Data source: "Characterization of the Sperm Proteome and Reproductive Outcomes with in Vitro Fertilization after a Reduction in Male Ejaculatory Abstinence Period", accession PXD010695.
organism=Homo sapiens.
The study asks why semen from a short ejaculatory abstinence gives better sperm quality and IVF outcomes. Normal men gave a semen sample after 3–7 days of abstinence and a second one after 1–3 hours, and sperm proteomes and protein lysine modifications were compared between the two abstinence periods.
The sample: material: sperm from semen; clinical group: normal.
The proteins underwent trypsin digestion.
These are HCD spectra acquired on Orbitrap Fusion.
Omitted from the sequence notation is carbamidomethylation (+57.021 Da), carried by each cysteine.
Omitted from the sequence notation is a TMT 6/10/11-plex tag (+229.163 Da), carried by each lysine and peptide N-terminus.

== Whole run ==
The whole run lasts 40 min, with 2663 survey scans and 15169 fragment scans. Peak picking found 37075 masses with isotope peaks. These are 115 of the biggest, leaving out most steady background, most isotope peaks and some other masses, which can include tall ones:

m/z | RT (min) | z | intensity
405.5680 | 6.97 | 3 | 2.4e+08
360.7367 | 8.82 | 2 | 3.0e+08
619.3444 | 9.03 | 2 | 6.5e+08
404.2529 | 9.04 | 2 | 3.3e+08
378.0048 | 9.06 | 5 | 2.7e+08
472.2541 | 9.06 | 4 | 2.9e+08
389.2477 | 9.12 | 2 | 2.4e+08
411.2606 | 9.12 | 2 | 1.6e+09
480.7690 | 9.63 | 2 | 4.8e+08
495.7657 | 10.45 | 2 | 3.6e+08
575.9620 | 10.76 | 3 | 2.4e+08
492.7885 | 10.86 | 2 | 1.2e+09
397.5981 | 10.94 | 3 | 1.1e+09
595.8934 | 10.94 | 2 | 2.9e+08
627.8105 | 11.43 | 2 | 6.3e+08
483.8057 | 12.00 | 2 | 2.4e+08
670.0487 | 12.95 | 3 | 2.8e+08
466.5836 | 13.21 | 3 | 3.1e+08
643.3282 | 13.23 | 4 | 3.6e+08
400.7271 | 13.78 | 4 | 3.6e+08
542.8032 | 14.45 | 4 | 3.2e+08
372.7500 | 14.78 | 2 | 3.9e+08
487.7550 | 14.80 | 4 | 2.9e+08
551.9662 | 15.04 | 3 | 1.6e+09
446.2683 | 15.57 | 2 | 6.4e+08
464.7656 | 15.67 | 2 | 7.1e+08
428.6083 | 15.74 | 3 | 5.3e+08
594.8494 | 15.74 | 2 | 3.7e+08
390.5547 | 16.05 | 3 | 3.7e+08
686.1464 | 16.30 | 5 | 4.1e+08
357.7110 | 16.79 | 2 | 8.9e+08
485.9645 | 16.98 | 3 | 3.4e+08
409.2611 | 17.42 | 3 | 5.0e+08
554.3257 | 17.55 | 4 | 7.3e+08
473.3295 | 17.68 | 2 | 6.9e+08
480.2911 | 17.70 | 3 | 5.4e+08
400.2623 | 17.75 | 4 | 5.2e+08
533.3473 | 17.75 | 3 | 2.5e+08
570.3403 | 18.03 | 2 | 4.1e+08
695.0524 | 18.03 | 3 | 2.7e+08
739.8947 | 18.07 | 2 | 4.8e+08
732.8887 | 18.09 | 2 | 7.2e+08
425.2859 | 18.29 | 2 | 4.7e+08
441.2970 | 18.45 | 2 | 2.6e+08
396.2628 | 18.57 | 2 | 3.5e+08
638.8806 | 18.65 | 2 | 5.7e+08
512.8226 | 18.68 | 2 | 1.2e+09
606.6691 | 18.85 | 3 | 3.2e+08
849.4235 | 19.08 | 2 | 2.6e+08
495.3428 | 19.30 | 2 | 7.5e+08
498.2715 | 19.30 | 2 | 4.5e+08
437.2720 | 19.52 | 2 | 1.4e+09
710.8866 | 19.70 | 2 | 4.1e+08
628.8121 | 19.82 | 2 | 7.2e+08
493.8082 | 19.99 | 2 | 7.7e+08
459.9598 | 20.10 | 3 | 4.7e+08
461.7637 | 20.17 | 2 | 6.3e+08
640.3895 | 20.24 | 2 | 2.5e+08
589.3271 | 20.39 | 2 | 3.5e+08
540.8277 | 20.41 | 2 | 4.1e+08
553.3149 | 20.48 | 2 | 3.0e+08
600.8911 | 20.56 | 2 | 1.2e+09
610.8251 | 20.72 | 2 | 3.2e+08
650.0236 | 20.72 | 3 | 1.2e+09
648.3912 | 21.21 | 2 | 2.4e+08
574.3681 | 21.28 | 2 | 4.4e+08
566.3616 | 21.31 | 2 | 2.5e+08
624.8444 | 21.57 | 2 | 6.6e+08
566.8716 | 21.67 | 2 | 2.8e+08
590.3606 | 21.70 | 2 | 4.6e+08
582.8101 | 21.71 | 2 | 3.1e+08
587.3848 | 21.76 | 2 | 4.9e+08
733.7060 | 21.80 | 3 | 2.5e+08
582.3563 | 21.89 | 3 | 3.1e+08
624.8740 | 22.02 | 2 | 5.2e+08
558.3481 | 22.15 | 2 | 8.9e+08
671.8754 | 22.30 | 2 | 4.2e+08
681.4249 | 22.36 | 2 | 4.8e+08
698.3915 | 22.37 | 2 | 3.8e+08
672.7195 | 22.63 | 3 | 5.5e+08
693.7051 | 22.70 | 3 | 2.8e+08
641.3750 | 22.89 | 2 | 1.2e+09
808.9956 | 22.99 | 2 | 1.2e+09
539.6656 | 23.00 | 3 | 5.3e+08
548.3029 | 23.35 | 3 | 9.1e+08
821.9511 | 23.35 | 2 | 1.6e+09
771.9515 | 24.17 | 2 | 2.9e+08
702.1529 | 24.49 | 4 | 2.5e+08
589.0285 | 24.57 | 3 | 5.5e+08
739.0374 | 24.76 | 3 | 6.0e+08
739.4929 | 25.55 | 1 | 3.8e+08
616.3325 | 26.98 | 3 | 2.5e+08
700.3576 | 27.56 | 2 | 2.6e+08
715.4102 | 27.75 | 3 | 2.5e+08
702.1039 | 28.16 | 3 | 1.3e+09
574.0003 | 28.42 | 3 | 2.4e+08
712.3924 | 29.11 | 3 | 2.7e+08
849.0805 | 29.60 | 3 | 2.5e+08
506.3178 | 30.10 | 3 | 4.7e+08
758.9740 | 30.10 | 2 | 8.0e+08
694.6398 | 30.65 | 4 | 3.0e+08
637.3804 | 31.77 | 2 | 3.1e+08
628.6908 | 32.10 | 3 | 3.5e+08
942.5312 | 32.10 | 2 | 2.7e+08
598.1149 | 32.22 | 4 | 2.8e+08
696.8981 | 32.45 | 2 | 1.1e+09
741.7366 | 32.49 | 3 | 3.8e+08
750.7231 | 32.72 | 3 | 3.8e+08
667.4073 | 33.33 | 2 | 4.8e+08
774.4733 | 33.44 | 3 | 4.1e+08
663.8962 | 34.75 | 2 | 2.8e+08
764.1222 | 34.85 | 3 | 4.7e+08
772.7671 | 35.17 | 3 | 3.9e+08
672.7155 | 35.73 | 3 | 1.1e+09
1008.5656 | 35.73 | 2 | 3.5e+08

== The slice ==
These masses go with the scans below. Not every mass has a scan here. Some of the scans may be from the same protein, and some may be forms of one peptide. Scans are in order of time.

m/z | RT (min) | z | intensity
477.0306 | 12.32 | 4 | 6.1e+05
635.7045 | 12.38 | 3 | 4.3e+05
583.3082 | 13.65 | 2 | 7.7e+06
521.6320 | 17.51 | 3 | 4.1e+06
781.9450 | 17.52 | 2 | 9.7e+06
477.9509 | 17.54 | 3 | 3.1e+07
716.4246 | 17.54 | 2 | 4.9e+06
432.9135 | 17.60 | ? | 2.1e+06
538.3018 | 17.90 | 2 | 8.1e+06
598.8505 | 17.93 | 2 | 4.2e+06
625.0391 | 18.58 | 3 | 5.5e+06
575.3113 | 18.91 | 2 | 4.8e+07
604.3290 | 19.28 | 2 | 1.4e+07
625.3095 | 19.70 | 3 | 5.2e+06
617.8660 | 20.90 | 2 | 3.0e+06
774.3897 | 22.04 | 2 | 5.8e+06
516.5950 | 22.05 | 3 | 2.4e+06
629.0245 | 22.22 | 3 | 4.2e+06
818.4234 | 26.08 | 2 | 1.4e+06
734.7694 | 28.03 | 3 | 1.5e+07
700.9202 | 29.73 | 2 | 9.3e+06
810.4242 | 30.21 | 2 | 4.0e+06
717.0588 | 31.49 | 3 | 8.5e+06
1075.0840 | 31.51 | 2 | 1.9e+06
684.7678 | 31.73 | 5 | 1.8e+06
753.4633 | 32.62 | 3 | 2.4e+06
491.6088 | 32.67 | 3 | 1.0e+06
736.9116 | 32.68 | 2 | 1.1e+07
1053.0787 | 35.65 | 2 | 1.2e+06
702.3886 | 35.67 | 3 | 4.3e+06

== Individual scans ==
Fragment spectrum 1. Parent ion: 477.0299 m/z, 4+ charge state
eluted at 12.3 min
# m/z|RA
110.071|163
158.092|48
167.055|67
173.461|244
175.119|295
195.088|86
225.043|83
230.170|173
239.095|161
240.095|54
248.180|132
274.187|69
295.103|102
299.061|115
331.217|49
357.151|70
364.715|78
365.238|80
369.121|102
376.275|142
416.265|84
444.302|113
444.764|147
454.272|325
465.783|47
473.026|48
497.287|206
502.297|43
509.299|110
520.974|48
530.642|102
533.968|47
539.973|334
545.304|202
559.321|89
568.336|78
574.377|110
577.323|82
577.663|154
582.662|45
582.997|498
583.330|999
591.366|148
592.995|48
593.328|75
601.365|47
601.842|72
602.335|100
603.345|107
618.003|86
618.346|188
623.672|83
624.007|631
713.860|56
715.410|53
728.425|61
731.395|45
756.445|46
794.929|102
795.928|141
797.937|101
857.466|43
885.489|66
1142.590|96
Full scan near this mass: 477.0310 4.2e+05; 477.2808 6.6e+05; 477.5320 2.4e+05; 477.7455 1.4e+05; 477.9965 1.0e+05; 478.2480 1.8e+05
Assignment: DKADKDEQIR (secure, 99%)
Annotation:
175.119  y1 +R
416.265  y3 +QI
545.304  y4 +E
509.299  y6²⁺ +KD
602.335  y8²⁺ +AD
520.974  y9³⁺ +K
444.764  b4²⁺
454.272  b6³⁺ +KD
497.287  b7³⁺ +E
539.973  b8³⁺ +Q
577.663  b9³⁺ +I
158.092  y1-NH3
593.328  y8-H2O²⁺
230.170  cleaved tag

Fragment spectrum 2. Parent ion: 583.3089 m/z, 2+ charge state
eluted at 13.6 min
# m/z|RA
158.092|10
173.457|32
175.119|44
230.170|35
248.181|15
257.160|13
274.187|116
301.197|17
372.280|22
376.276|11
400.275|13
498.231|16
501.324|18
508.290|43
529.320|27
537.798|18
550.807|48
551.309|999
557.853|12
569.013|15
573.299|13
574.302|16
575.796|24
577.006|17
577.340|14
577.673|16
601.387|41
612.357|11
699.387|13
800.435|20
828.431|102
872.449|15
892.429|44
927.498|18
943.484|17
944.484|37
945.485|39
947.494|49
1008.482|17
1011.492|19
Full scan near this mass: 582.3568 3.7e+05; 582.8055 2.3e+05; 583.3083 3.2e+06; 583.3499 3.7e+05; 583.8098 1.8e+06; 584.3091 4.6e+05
Assignment: GIEM(ox)SEVR (secure, 99%)
Annotation:
175.119  y1 +R
274.187  y2 +V
400.275  b2 +GI
529.320  b3 +E
892.429  b6 +M(ox)SE
158.092  y1-NH3
257.160  y2-NH3
573.299  y5-CH4SO
612.357  b4-CH4SO
699.387  b5-CH4SO
828.431  b6-CH4SO
927.498  b7-CH4SO
372.280  a2
501.324  a3
551.309  precursor-CH4SO²⁺
574.302  precursor-H2O²⁺
230.170  cleaved tag

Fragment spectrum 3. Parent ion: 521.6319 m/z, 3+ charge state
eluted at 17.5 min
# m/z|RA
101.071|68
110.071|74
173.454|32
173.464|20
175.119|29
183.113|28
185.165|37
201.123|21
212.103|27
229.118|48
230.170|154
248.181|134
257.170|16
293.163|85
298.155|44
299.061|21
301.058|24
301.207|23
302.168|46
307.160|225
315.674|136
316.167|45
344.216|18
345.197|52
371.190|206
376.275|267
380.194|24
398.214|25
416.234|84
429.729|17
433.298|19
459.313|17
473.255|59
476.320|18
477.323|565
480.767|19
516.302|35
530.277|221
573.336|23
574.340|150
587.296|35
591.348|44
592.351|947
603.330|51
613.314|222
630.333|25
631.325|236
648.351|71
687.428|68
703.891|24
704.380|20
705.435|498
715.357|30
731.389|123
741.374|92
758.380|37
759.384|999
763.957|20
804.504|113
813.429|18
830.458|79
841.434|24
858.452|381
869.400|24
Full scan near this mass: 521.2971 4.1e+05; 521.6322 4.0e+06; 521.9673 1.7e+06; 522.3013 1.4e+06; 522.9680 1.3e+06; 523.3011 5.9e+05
Assignment: ADGGTQVIDTK (secure, 99%)
Annotation:
376.275  y1 +K
477.323  y2 +T
592.351  y3 +D
705.435  y4 +I
804.504  y5 +V
301.207  b1 +A
416.234  b2 +D
473.255  b3 +G
530.277  b4 +G
631.325  b5 +T
759.384  b6 +Q
858.452  b7 +V
459.313  y2-H2O
574.340  y3-H2O
687.428  y4-H2O
344.216  y4-H2O²⁺
613.314  b5-H2O
741.374  b6-H2O
603.330  a5
731.389  a6
830.458  a7
201.123  internal ID-CO
229.118  internal ID
101.071  immonium Q
230.170  cleaved tag

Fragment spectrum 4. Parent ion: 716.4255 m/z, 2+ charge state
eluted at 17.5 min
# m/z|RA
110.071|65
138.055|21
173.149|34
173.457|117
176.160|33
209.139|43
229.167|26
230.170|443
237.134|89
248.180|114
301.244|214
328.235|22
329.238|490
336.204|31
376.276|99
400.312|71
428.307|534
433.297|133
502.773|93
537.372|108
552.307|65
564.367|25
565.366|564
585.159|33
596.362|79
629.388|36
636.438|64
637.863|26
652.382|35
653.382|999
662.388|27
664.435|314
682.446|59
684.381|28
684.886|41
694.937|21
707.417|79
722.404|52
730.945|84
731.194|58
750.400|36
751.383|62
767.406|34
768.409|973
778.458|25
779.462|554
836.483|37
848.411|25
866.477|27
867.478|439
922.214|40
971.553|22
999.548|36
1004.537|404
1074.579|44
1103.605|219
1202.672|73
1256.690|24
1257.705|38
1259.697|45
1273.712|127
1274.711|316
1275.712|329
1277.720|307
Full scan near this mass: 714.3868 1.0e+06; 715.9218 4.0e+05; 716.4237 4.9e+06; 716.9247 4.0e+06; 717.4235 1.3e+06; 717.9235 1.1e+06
Assignment: VVHVN(deam)GYGK (secure, 99%)
Annotation:
376.276  y1 +K
433.297  y2 +G
596.362  y3 +Y
653.382  y4 +G
768.409  y5 +N(deam)
867.478  y6 +V
1004.537  y7 +H
502.773  y7²⁺
1103.605  y8 +V
552.307  y8²⁺
329.238  b1 +V
428.307  b2 +V
565.366  b3 +H
664.435  b4 +V
779.462  b5 +N(deam)
836.483  b6 +G
999.548  b7 +Y
751.383  y5-NH3
301.244  a1
400.312  a2
537.372  a3
636.438  a4
971.553  a7
707.417  precursor-H2O²⁺
209.139  internal VH-CO
237.134  internal VH
336.204  internal VHV
110.071  immonium H
230.170  cleaved tag

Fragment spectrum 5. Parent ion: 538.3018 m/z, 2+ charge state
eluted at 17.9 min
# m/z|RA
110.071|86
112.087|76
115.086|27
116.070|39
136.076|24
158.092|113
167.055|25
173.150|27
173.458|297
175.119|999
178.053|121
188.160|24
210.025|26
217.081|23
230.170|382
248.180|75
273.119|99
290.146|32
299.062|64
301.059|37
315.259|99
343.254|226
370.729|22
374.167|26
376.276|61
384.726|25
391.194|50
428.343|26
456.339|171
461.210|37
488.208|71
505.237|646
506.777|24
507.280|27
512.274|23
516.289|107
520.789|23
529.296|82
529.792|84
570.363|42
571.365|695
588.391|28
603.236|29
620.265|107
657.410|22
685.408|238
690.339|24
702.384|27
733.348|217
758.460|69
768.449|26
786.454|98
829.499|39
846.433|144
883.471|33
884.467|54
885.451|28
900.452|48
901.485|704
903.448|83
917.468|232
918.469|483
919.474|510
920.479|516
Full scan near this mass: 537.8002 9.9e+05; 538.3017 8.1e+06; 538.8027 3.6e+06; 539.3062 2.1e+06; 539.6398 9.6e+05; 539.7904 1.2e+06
Assignment: LLDNTDR (secure, 99%)
Annotation:
175.119  y1 +R
290.146  y2 +D
391.194  y3 +T
505.237  y4 +N
620.265  y5 +D
733.348  y6 +L
343.254  b1 +L
456.339  b2 +L
571.365  b3 +D
685.408  b4 +N
786.454  b5 +T
901.485  b6 +D
158.092  y1-NH3
273.119  y2-NH3
374.167  y3-NH3
488.208  y4-NH3
603.236  y5-NH3
768.449  b5-H2O
883.471  b6-H2O
315.259  a1
428.343  a2
657.410  a4
758.460  a5
529.296  precursor-H2O²⁺
529.792  precursor-NH3²⁺
217.081  internal TD
112.087  immonium R-NH3
230.170  cleaved tag

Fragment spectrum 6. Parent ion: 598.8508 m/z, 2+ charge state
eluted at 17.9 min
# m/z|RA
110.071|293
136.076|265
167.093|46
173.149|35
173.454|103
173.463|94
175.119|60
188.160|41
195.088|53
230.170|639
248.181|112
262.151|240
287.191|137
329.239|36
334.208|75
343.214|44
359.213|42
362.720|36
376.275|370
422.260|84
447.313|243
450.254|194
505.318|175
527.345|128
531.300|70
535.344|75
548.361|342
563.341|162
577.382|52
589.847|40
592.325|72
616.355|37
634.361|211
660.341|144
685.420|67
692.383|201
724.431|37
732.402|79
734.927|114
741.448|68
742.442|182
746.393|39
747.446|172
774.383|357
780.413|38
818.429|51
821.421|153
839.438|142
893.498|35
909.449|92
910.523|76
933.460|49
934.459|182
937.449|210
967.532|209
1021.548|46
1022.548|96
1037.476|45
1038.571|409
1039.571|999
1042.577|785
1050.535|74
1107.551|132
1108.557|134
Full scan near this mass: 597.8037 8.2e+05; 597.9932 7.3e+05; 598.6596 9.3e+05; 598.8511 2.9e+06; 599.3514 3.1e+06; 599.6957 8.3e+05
Assignment: no confident match

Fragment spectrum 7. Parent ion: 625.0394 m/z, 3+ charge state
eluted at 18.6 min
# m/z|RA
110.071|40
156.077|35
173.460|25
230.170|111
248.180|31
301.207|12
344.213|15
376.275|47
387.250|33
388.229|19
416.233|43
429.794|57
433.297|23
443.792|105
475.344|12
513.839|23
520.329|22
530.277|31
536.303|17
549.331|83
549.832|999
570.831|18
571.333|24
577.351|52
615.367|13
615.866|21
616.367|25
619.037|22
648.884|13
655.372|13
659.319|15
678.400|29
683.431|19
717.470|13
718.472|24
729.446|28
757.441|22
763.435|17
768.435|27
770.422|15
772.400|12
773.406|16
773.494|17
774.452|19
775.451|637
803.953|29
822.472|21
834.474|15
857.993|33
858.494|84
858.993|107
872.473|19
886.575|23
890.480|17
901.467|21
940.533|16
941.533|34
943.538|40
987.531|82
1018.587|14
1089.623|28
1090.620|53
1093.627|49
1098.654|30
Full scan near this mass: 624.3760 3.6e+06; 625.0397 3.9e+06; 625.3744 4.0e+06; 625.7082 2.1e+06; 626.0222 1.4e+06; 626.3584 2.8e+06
Assignment: ADKIPDPTGSGK (secure, 99%)
Annotation:
376.275  y1 +K
433.297  y2 +G
520.329  y3 +S
577.351  y4 +G
678.400  y5 +T
775.451  y6 +P
388.229  y6²⁺
890.480  y7 +D
987.531  y8 +P
729.446  y10²⁺ +KI
301.207  b1 +A
416.233  b2 +D
773.494  b3 +K
387.250  b3²⁺
886.575  b4 +I
443.792  b4²⁺
1098.654  b6 +PD
549.832  b6²⁺
648.884  b8²⁺ +PT
757.441  y6-H2O
872.473  y7-H2O
619.037  precursor-H2O³⁺
683.431  internal DKIP
230.170  cleaved tag
Probable second peptide in the scan: NADELVK, 2+, precursor 623.88. Ions: y2 475.344, b3 530.277, b4 659.319, y4 717.470, b5 772.400

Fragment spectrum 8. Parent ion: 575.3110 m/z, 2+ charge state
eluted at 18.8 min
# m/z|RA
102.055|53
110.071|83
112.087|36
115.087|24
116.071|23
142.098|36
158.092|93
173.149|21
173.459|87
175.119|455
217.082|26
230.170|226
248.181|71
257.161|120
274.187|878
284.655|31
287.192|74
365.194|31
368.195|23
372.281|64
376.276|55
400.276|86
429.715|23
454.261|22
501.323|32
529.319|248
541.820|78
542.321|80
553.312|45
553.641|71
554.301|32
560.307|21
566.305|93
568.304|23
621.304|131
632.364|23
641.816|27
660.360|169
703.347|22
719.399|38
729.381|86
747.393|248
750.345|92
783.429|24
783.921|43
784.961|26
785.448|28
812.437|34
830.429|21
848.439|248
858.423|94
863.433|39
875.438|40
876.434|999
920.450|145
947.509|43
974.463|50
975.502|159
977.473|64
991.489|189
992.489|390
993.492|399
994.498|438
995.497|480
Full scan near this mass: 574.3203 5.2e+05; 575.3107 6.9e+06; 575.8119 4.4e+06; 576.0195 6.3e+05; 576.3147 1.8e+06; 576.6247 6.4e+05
Relative to scan 2, this peptide measures about 16.00 Da lighter. Recurring here: that scan's b2, b3, y1 and y2. Moved by the same mass: that scan's b6 to 876.434.
Assignment: GIEMSEVR (secure, 99%)
Annotation:
175.119  y1 +R
274.187  y2 +V
621.304  y5 +MSE
750.345  y6 +E
863.433  y7 +I
287.192  b1 +G
400.276  b2 +I
529.319  b3 +E
660.360  b4 +M
747.393  b5 +S
876.434  b6 +E
975.502  b7 +V
158.092  y1-NH3
257.161  y2-NH3
729.381  b5-H2O
858.423  b6-H2O
372.281  a2
501.323  a3
632.364  a4
719.399  a5
848.439  a6
947.509  a7
566.305  precursor-H2O²⁺
217.082  internal SE
102.055  immonium E
112.087  immonium R-NH3
230.170  cleaved tag

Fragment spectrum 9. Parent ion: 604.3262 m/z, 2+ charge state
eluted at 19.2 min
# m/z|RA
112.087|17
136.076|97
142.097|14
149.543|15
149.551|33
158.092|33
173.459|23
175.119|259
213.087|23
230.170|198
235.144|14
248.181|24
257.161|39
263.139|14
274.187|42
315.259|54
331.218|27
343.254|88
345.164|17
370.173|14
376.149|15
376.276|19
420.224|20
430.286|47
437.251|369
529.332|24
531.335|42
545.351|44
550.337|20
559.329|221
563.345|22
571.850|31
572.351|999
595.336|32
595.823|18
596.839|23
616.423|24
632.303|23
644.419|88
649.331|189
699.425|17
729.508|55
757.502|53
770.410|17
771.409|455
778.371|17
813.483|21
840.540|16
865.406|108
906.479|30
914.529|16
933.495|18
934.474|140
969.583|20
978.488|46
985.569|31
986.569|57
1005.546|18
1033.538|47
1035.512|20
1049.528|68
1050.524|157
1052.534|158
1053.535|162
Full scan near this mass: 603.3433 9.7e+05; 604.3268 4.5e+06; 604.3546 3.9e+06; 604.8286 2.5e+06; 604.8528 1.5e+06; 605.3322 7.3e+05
Assignment: LSEPDYVR (probable, 90%)
Annotation:
175.119  y1 +R
274.187  y2 +V
437.251  y3 +Y
649.331  y5 +PD
778.371  y6 +E
865.406  y7 +S
343.254  b1 +L
430.286  b2 +S
559.329  b3 +E
771.409  b5 +PD
934.474  b6 +Y
1033.538  b7 +V
158.092  y1-NH3
257.161  y2-NH3
420.224  y3-NH3
632.303  y5-NH3
315.259  a1
531.335  a3
906.479  a6
1005.546  a7
213.087  internal PD
235.144  internal YV-CO
263.139  internal YV
376.149  internal PDY
112.087  immonium R-NH3
136.076  immonium Y
230.170  cleaved tag

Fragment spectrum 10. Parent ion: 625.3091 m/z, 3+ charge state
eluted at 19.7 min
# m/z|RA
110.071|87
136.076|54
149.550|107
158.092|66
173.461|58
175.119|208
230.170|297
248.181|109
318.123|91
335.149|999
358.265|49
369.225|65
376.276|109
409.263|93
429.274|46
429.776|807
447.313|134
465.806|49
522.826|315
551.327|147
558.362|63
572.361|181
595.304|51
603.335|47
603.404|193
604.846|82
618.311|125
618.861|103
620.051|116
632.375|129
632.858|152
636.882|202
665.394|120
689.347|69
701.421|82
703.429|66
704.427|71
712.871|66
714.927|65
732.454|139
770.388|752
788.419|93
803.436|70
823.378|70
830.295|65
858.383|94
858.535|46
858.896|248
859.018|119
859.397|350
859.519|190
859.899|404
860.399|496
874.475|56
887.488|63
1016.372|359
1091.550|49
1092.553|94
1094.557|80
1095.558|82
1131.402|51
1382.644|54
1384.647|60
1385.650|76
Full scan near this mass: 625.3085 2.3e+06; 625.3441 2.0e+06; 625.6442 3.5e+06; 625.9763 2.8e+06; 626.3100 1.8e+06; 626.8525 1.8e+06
Assignment: GKVDWGYCDCR (secure, 99%)
Annotation:
175.119  y1 +R
335.149  y2 +C
830.295  y6
1016.372  y7 +W
1131.402  y8 +D
429.776  b4²⁺
551.327  b6²⁺ +WG
632.858  b7²⁺ +Y
712.871  b8²⁺ +C
770.388  b9²⁺ +D
158.092  y1-NH3
318.123  y2-NH3
572.361  internal KVD
136.076  immonium Y
230.170  cleaved tag
Probable second peptide in the scan: CLDAVVSTR, 2+, precursor 625.34. Ions: b3 618.311, y6 632.375, b4 689.347, b5 788.419, b6 887.488

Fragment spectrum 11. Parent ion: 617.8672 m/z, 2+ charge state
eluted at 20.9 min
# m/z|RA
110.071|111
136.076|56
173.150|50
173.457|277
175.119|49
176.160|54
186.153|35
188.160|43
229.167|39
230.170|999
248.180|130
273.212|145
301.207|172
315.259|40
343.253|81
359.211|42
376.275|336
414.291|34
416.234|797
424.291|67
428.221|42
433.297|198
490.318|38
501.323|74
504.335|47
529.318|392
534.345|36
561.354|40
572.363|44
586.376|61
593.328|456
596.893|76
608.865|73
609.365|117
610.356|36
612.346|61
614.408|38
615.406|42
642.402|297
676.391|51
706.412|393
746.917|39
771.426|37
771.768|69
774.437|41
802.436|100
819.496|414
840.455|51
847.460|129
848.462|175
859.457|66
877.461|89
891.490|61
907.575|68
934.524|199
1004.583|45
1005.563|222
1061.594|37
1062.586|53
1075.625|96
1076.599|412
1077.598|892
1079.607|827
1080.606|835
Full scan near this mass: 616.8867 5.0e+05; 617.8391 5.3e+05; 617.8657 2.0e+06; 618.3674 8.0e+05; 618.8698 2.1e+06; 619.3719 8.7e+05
Assignment: ADIICGK (secure, 99%)
Annotation:
376.275  y1 +K
433.297  y2 +G
593.328  y3 +C
706.412  y4 +I
819.496  y5 +I
934.524  y6 +D
301.207  b1 +A
416.234  b2 +D
529.318  b3 +I
642.402  b4 +I
802.436  b5 +C
859.457  b6 +G
273.212  a1
501.323  a3
614.408  a4
774.437  a5
608.865  precursor-H2O²⁺
230.170  cleaved tag

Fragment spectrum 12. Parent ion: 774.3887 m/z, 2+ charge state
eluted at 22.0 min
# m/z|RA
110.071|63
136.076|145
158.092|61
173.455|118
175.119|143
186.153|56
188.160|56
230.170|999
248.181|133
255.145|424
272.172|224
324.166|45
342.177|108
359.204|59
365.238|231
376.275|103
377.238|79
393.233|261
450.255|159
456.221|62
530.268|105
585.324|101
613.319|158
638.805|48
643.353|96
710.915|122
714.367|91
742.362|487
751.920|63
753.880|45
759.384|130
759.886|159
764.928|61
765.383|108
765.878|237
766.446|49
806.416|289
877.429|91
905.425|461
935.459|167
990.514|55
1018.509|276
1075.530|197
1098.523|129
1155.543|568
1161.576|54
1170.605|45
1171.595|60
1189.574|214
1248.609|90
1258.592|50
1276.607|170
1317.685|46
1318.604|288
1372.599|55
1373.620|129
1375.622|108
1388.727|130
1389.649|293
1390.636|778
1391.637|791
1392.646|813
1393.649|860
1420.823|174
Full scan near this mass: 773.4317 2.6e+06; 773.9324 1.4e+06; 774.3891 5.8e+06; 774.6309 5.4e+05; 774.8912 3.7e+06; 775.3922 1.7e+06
Assignment: YGYEYLGNSPR (secure, 99%)
Annotation:
175.119  y1 +R
272.172  y2 +P
359.204  y3 +S
530.268  y5 +GN
643.353  y6 +L
806.416  y7 +Y
935.459  y8 +E
1098.523  y9 +Y
1155.543  y10 +G
393.233  b1 +Y
450.255  b2 +G
613.319  b3 +Y
742.362  b4 +E
905.425  b5 +Y
1018.509  b6 +L
1075.530  b7 +G
1189.574  b8 +N
1276.607  b9 +S
158.092  y1-NH3
255.145  y2-NH3
342.177  y3-NH3
456.221  y4-NH3
1258.592  b9-H2O
365.238  a1
585.324  a3
714.367  a4
877.429  a5
990.514  a6
1161.576  a8
1248.609  a9
765.383  precursor-H2O²⁺
765.878  precursor-NH3²⁺
136.076  immonium Y
230.170  cleaved tag

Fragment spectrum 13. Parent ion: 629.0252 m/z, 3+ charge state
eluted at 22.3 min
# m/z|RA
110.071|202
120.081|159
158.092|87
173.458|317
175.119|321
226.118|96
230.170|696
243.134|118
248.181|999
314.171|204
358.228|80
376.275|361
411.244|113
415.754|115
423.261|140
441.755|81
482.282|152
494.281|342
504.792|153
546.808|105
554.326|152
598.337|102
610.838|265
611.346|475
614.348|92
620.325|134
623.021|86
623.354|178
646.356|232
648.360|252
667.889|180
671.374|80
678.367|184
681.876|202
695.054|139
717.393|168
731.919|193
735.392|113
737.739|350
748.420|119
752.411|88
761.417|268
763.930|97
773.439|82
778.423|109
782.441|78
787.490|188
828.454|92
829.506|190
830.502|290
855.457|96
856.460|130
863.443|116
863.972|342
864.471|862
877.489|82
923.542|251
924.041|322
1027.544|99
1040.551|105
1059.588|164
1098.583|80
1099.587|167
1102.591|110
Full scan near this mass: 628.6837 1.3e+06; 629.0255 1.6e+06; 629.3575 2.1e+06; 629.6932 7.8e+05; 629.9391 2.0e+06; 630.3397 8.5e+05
Assignment: EKEYVNIQTFR (secure, 99%)
Annotation:
175.119  y1 +R
778.423  y6
877.489  y7 +V
1040.551  y8 +Y
763.930  y10²⁺ +KE
423.261  b3²⁺ +EKE
504.792  b4²⁺ +Y
554.326  b5²⁺ +V
611.346  b6²⁺ +N
667.889  b7²⁺ +I
731.919  b8²⁺ +Q
782.441  b9²⁺ +T
158.092  y1-NH3
773.439  b9-H2O²⁺
623.021  precursor-H2O³⁺
623.354  precursor-NH3³⁺
120.081  immonium F
230.170  cleaved tag

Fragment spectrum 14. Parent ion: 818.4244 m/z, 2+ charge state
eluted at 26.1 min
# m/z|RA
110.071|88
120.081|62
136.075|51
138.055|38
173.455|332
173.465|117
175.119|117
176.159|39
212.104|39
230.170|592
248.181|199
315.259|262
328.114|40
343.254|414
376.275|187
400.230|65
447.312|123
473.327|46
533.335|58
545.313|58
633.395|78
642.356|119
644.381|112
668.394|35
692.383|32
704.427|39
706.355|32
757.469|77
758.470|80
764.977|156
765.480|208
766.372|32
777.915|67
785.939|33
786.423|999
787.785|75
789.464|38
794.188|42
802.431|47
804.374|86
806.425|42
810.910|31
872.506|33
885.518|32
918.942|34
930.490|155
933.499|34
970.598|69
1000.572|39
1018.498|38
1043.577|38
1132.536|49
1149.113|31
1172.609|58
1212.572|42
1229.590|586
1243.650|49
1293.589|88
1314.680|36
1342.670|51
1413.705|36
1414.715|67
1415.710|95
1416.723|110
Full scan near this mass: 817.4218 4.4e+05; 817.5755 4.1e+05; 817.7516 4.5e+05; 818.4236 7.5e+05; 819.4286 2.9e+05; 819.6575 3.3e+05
Assignment: LPNNFDIEAAM(ox)R (secure, 99%)
Annotation:
175.119  y1 +R
706.355  y6
1293.589  y11
343.254  b1 +L
668.394  b4 +PNN
930.490  b6 +FD
1043.577  b7 +I
1172.609  b8 +E
1243.650  b9 +A
1314.680  b10 +A
400.230  y4-CH4SO
642.356  y6-CH4SO
1018.498  y9-CH4SO
1132.536  y10-CH4SO
1229.590  y11-CH4SO
315.259  a1
786.423  precursor-CH4SO²⁺
120.081  immonium F
230.170  cleaved tag

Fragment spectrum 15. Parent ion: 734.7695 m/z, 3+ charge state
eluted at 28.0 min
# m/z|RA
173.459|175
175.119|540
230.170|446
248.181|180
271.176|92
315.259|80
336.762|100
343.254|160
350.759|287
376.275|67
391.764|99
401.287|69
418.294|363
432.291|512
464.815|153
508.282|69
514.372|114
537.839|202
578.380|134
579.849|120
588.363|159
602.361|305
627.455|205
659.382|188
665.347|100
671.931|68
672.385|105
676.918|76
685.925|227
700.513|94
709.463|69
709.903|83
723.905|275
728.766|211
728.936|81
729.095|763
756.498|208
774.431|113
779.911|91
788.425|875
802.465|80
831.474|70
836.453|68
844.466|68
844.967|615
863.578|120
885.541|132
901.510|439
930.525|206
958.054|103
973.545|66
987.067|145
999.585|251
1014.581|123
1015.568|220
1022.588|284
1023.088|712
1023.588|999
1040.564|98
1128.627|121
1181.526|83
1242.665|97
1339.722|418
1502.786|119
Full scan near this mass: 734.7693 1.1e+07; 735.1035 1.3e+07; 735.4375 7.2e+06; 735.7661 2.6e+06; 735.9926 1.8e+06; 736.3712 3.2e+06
Assignment: LKYPNENEEILLLR (secure, 99%)
Annotation:
175.119  y1 +R
401.287  y3 +LL
514.372  y4 +L
627.455  y5 +I
756.498  y6 +E
885.541  y7 +E
999.585  y8 +N
1128.627  y9 +E
1242.665  y10 +N
1339.722  y11 +P
1502.786  y12 +Y
930.525  y13²⁺ +K
343.254  b1 +L
700.513  b2 +K
350.759  b2²⁺
863.578  b3 +Y
432.291  b3²⁺
537.839  b5²⁺ +PN
602.361  b6²⁺ +E
659.382  b7²⁺ +N
723.905  b8²⁺ +E
788.425  b9²⁺ +E
844.967  b10²⁺ +I
901.510  b11²⁺ +L
958.054  b12²⁺ +L
271.176  y2-NH3
779.911  b9-NH3²⁺
836.453  b10-NH3²⁺
315.259  a1
728.766  precursor-H2O³⁺
729.095  precursor-NH3³⁺
230.170  cleaved tag

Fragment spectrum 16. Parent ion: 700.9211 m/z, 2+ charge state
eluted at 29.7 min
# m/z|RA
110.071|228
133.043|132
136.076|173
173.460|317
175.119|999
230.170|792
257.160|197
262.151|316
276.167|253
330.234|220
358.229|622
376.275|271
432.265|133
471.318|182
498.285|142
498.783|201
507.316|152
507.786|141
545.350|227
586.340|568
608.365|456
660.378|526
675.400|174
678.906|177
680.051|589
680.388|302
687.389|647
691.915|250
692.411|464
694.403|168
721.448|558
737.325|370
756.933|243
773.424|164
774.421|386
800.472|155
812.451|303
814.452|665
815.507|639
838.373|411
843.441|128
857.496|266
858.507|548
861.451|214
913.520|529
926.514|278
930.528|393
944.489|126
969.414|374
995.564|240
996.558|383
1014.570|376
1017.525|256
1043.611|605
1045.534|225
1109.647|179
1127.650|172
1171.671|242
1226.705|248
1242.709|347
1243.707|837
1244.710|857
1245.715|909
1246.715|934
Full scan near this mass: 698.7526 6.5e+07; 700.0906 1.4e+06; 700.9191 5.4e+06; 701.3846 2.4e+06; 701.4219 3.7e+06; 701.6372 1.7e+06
Assignment: QIDDIVTLVR (secure, 99%)
Annotation:
175.119  y1 +R
815.507  y7
930.528  y8 +D
1043.611  y9 +I
358.229  b1 +Q
471.318  b2 +I
586.340  b3 +D
814.452  b5 +DI
913.520  b6 +V
1014.570  b7 +T
1127.650  b8 +L
257.160  y2-NH3
996.558  b7-H2O
1109.647  b8-H2O
330.234  a1
691.915  precursor-H2O²⁺
692.411  precursor-NH3²⁺
230.170  cleaved tag

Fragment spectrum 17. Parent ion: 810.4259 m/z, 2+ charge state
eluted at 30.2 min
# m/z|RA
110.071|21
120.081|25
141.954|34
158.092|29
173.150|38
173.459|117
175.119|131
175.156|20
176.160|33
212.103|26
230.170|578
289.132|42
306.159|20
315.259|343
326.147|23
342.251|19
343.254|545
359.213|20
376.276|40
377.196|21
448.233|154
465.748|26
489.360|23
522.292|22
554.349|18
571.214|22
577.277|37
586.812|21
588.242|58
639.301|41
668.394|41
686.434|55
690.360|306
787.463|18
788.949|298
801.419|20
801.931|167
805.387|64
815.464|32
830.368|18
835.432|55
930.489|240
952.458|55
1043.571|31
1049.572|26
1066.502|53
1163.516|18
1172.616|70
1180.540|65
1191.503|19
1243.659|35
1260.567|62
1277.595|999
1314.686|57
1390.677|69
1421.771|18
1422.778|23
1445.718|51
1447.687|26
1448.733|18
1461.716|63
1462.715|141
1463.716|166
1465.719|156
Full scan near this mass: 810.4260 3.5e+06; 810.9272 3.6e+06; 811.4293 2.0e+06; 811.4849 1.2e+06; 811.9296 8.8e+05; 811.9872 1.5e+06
Against scan 14, the neutral mass is about 16.00 Da lighter. Recurring here: that scan's b1, b4, b6, b7, b8, b9, b10 and y1. Shifted by that mass: scan 14's y6 to 690.360, y11 to 1277.595.
Assignment: LPNNFDIEAAMR (secure, 99%)
Annotation:
175.119  y1 +R
306.159  y2 +M
377.196  y3 +A
448.233  y4 +A
577.277  y5 +E
690.360  y6 +I
805.387  y7 +D
952.458  y8 +F
1066.502  y9 +N
1180.540  y10 +N
1277.595  y11 +P
639.301  y11²⁺
343.254  b1 +L
554.349  b3 +PN
668.394  b4 +N
815.464  b5 +F
930.489  b6 +D
1043.571  b7 +I
1172.616  b8 +E
1243.659  b9 +A
1314.686  b10 +A
1445.718  b11 +M
158.092  y1-NH3
289.132  y2-NH3
1163.516  y10-NH3
1260.567  y11-NH3
315.259  a1
787.463  a5
801.419  precursor-H2O²⁺
212.103  internal PN
326.147  internal PNN
588.242  internal PNNFD
120.081  immonium F
230.170  cleaved tag

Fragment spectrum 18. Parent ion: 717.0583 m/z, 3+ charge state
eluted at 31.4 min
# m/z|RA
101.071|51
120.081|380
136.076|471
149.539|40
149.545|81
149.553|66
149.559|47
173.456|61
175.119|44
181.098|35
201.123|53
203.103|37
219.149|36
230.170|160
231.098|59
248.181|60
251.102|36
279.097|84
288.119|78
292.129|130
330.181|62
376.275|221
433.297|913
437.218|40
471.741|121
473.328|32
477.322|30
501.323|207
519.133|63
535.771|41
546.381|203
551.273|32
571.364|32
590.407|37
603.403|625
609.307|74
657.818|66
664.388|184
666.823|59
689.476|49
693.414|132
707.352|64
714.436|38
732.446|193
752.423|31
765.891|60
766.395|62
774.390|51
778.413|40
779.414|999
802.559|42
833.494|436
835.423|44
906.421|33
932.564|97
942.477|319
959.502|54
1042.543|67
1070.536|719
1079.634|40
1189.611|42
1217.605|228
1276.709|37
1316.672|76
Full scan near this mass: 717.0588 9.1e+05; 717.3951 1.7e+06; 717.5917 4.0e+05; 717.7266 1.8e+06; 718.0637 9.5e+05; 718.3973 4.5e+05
Assignment: GTIYDYQFVTEGIGK (secure, 99%)
Annotation:
376.275  y1 +K
433.297  y2 +G
546.381  y3 +I
603.403  y4 +G
732.446  y5 +E
833.494  y6 +T
932.564  y7 +V
1079.634  y8 +F
501.323  b3 +GTI
664.388  b4 +Y
779.414  b5 +D
942.477  b6 +Y
1070.536  b7 +Q
1217.605  b8 +F
1316.672  b9 +V
714.436  y5-H2O
473.328  a3
1042.543  a7
1189.611  a8
201.123  internal VT
203.103  internal TE-CO
231.098  internal TE
251.102  internal YD-CO
279.097  internal YD
288.119  internal TEG
292.129  internal YQ
101.071  immonium Q
120.081  immonium F
136.076  immonium Y
230.170  cleaved tag

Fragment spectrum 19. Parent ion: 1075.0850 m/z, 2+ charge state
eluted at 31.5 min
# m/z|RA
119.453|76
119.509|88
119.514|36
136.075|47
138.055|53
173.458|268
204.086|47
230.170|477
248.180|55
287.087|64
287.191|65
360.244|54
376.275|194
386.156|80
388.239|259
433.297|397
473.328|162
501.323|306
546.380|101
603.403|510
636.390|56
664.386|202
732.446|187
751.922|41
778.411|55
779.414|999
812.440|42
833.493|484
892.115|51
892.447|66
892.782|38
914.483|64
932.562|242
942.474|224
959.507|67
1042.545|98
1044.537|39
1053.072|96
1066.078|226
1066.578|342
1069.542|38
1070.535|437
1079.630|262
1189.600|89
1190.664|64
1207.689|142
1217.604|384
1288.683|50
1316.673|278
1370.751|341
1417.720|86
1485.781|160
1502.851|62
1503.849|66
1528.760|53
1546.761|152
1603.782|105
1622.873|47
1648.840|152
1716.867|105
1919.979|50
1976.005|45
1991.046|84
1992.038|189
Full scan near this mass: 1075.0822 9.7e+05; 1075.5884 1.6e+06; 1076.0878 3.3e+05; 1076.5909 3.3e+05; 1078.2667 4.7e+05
Same neutral mass as scan 18, in a different charge state and at about the same time. Recurring here: scan 18's y1, y2, y3, y4, y5, y6, y7 and y8.
Assignment: GTIYDYQFVTEGIGK (secure, 99%)
Annotation:
376.275  y1 +K
433.297  y2 +G
546.380  y3 +I
603.403  y4 +G
732.446  y5 +E
833.493  y6 +T
932.562  y7 +V
1079.630  y8 +F
1207.689  y9 +Q
1370.751  y10 +Y
1485.781  y11 +D
1648.840  y12 +Y
287.191  b1 +G
388.239  b2 +T
501.323  b3 +I
664.386  b4 +Y
779.414  b5 +D
942.474  b6 +Y
1070.535  b7 +Q
1217.604  b8 +F
1316.673  b9 +V
1417.720  b10 +T
1546.761  b11 +E
1603.782  b12 +G
1716.867  b13 +I
1190.664  y9-NH3
1528.760  b11-H2O
360.244  a2
473.328  a3
636.390  a4
914.483  a6
1042.545  a7
1288.683  a9
1066.078  precursor-H2O²⁺
1066.578  precursor-NH3²⁺
136.075  immonium Y
230.170  cleaved tag

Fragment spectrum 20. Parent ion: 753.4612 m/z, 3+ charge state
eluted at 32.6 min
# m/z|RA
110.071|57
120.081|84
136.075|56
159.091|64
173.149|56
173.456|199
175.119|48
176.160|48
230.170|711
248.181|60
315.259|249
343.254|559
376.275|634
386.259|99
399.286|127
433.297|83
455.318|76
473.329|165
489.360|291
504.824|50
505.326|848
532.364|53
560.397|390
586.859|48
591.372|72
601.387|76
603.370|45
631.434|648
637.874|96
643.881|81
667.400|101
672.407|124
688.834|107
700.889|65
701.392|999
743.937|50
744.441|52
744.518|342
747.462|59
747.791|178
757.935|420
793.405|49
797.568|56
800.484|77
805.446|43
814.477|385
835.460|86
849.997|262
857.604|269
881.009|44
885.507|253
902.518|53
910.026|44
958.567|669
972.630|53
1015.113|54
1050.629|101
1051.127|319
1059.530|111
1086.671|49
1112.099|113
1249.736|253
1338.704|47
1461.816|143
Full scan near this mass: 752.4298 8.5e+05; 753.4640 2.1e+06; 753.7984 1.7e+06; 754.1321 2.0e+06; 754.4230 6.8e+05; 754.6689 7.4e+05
Assignment: LPKPDYNDLLAAIK (secure, 99%)
Annotation:
376.275  y1 +K
489.360  y2 +I
560.397  y3 +A
631.434  y4 +A
744.518  y5 +L
857.604  y6 +L
972.630  y7 +D
1086.671  y8 +N
1249.736  y9 +Y
1461.816  y11 +PD
958.567  y13²⁺ +PK
343.254  b1 +L
797.568  b3 +PK
399.286  b3²⁺
505.326  b5²⁺ +PD
586.859  b6²⁺ +Y
643.881  b7²⁺ +N
701.392  b8²⁺ +D
757.935  b9²⁺ +L
814.477  b10²⁺ +L
849.997  b11²⁺ +A
885.507  b12²⁺ +A
315.259  a1
747.462  precursor-H2O³⁺
747.791  precursor-NH3³⁺
455.318  internal PK
667.400  internal PKPD
136.075  immonium Y
230.170  cleaved tag

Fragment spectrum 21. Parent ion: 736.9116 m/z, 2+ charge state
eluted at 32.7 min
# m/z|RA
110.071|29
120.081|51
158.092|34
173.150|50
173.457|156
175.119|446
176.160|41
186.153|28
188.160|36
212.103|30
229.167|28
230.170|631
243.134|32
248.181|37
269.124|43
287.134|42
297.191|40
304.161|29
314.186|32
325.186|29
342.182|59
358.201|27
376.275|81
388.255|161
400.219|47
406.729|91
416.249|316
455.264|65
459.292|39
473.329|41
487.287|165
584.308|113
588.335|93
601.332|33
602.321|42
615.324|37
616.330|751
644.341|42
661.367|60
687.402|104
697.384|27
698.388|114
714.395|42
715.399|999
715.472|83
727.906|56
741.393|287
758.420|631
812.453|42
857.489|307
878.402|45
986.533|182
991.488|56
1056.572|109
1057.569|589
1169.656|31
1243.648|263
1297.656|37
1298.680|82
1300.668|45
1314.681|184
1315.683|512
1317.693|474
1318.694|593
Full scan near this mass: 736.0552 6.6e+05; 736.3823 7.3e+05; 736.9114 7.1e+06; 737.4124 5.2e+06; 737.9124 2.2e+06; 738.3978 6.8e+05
Assignment: WAEVPPFLER (secure, 99%)
Annotation:
175.119  y1 +R
304.161  y2 +E
661.367  y5 +PFL
758.420  y6 +P
857.489  y7 +V
986.533  y8 +E
1057.569  y9 +A
416.249  b1 +W
487.287  b2 +A
616.330  b3 +E
715.399  b4 +V
812.453  b5 +P
1056.572  b7 +PF
1169.656  b8 +L
158.092  y1-NH3
287.134  y2-NH3
400.219  y3-NH3
644.341  y5-NH3
741.393  y6-NH3
697.384  b4-H2O
388.255  a1
459.292  a2
588.335  a3
687.402  a4
727.906  precursor-H2O²⁺
243.134  internal LE
342.182  internal PPF
455.264  internal PPFL
584.308  internal PPFLE
120.081  immonium F
230.170  cleaved tag

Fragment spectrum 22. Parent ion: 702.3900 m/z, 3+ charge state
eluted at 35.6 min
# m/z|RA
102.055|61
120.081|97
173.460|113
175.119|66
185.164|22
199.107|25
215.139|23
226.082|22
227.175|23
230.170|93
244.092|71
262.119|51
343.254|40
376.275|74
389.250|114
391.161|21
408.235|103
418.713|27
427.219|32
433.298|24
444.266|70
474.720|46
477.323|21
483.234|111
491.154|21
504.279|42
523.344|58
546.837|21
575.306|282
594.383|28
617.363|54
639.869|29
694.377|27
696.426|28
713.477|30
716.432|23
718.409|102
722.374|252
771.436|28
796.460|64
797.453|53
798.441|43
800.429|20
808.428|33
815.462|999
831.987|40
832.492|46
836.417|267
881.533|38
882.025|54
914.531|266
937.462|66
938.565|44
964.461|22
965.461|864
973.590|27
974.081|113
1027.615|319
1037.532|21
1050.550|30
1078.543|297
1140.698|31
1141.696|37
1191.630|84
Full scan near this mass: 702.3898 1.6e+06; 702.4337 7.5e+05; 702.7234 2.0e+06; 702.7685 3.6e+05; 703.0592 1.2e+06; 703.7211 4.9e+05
Assignment: DVMFNEIIVPTLDTIR (secure, 99%)
Annotation:
175.119  y1 +R
389.250  y3 +TI
504.279  y4 +D
617.363  y5 +L
718.409  y6 +T
815.462  y7 +P
408.235  y7²⁺
914.531  y8 +V
1027.615  y9 +I
1140.698  y10 +I
444.266  b2 +DV
575.306  b3 +M
722.374  b4 +F
836.417  b5 +N
965.461  b6 +E
1078.543  b7 +I
1191.630  b8 +I
797.453  y7-H2O
798.441  y7-NH3
694.377  a4
808.428  a5
937.462  a6
1050.550  a7
199.107  internal PT
215.139  internal TL
226.082  internal NE-H2O
227.175  internal II
244.092  internal NE
262.119  internal FN
391.161  internal FNE
427.219  internal PTLD
102.055  immonium E
120.081  immonium F
230.170  cleaved tag
1141.696  y10 13C

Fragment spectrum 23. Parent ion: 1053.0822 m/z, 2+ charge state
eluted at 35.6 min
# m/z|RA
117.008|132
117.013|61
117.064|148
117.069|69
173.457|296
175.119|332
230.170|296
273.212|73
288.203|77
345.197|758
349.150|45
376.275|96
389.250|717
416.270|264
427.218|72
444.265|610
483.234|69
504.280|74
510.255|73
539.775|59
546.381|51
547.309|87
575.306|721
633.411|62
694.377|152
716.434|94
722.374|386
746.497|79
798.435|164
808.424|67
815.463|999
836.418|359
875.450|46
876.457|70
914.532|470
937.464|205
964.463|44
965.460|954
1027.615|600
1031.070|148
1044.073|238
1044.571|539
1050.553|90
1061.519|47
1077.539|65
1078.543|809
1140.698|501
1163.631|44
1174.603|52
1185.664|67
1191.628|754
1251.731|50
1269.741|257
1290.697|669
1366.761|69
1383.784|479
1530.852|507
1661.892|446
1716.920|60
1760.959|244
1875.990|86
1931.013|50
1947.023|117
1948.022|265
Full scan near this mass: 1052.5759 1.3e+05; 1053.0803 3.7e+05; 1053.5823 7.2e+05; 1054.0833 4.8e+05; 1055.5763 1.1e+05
The same neutral mass as scan 22, in a different charge state and at about the same time. Recurring here: scan 22's b8, y1, y3, y4, y7, y8, y9 and y10.
Assignment: DVMFNEIIVPTLDTIR (secure, 99%)
Annotation:
175.119  y1 +R
288.203  y2 +I
389.250  y3 +T
504.280  y4 +D
815.463  y7 +PTL
914.532  y8 +V
1027.615  y9 +I
1140.698  y10 +I
1269.741  y11 +E
1383.784  y12 +N
1530.852  y13 +F
1661.892  y14 +M
1760.959  y15 +V
345.197  b1 +D
444.265  b2 +V
575.306  b3 +M
722.374  b4 +F
836.418  b5 +N
965.460  b6 +E
1078.543  b7 +I
1191.628  b8 +I
1290.697  b9 +V
1716.920  b13
798.435  y7-NH3
1251.731  y11-H2O
1366.761  y12-NH3
1061.519  b7-NH3
1174.603  b8-NH3
416.270  a2
547.309  a3
694.377  a4
808.424  a5
937.464  a6
1050.553  a7
1163.631  a8
1044.073  precursor-H2O²⁺
1044.571  precursor-NH3²⁺
427.218  internal PTLD
230.170  cleaved tag

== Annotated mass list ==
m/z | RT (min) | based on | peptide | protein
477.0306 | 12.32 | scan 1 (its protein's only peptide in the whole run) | DKADKDEQIR | RAD50 (rests on one peptide)
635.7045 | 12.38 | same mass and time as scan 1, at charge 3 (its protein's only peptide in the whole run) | DKADKDEQIR | RAD50 (rests on one peptide)
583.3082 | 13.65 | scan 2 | GIEM(ox)SEVR | DLD
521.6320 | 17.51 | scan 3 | ADGGTQVIDTK | DLD
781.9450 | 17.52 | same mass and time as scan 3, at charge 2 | ADGGTQVIDTK | DLD
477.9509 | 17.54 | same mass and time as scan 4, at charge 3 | VVHVN(deam)GYGK | DLD
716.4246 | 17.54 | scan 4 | VVHVN(deam)GYGK | DLD
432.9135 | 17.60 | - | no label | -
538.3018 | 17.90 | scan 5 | LLDNTDR | DNAH7
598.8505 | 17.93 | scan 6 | no label | -
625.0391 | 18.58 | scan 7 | ADKIPDPTGSGK | DNAH7
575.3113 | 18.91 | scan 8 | GIEMSEVR | DLD
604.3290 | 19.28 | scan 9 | LSEPDYVR | DNAH7
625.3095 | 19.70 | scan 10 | GKVDWGYCDCR | PRSS12
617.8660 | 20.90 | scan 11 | ADIICGK | DNAH7
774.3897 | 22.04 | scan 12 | YGYEYLGNSPR | DNAH7 (or a close relative)
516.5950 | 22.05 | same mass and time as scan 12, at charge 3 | YGYEYLGNSPR | DNAH7 (or a close relative)
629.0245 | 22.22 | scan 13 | EKEYVNIQTFR | OCRL
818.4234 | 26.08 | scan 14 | LPNNFDIEAAM(ox)R | DNAH7
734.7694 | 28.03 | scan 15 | LKYPNENEEILLLR | DNAH7
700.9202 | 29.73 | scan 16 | QIDDIVTLVR | DNAH7
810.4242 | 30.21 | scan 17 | LPNNFDIEAAMR | DNAH7
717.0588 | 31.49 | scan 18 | GTIYDYQFVTEGIGK | DNAH7
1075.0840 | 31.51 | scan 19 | GTIYDYQFVTEGIGK | DNAH7
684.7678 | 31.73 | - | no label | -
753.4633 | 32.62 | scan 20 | LPKPDYNDLLAAIK | DNAH7
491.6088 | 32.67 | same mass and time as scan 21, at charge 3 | WAEVPPFLER | PRSS12
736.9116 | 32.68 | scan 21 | WAEVPPFLER | PRSS12
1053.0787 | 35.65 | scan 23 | DVMFNEIIVPTLDTIR | DNAH7
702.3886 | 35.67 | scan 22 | DVMFNEIIVPTLDTIR | DNAH7

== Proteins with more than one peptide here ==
- Scans 2, 3, 4 and 8: 3 peptides of Dihydrolipoyl dehydrogenase, mitochondrial (DLD, P09622). These scans cover residues 110-117, 147-155 and 167-177 of its 509 residues.
- Scans 5, 7, 9, 11, 12, 14, 15, 16, 17, 18, 19, 20, 22 and 23: 11 peptides of Dynein axonemal heavy chain 7 (DNAH7, Q8WXX0). These scans cover residues 564-570, 1216-1225, 1290-1300, 1517-1530, 1561-1574, 1911-1925, 1942-1957, 2220-2226, 2719-2730, 3015-3022 and 3760-3771 of its 4024 residues. 1 of the peptides could also come from a close relative.
- Scans 10 and 21: 2 peptides of Neurotrypsin (PRSS12, P56730). These scans cover residues 112-121 and 156-166 of its 875 residues.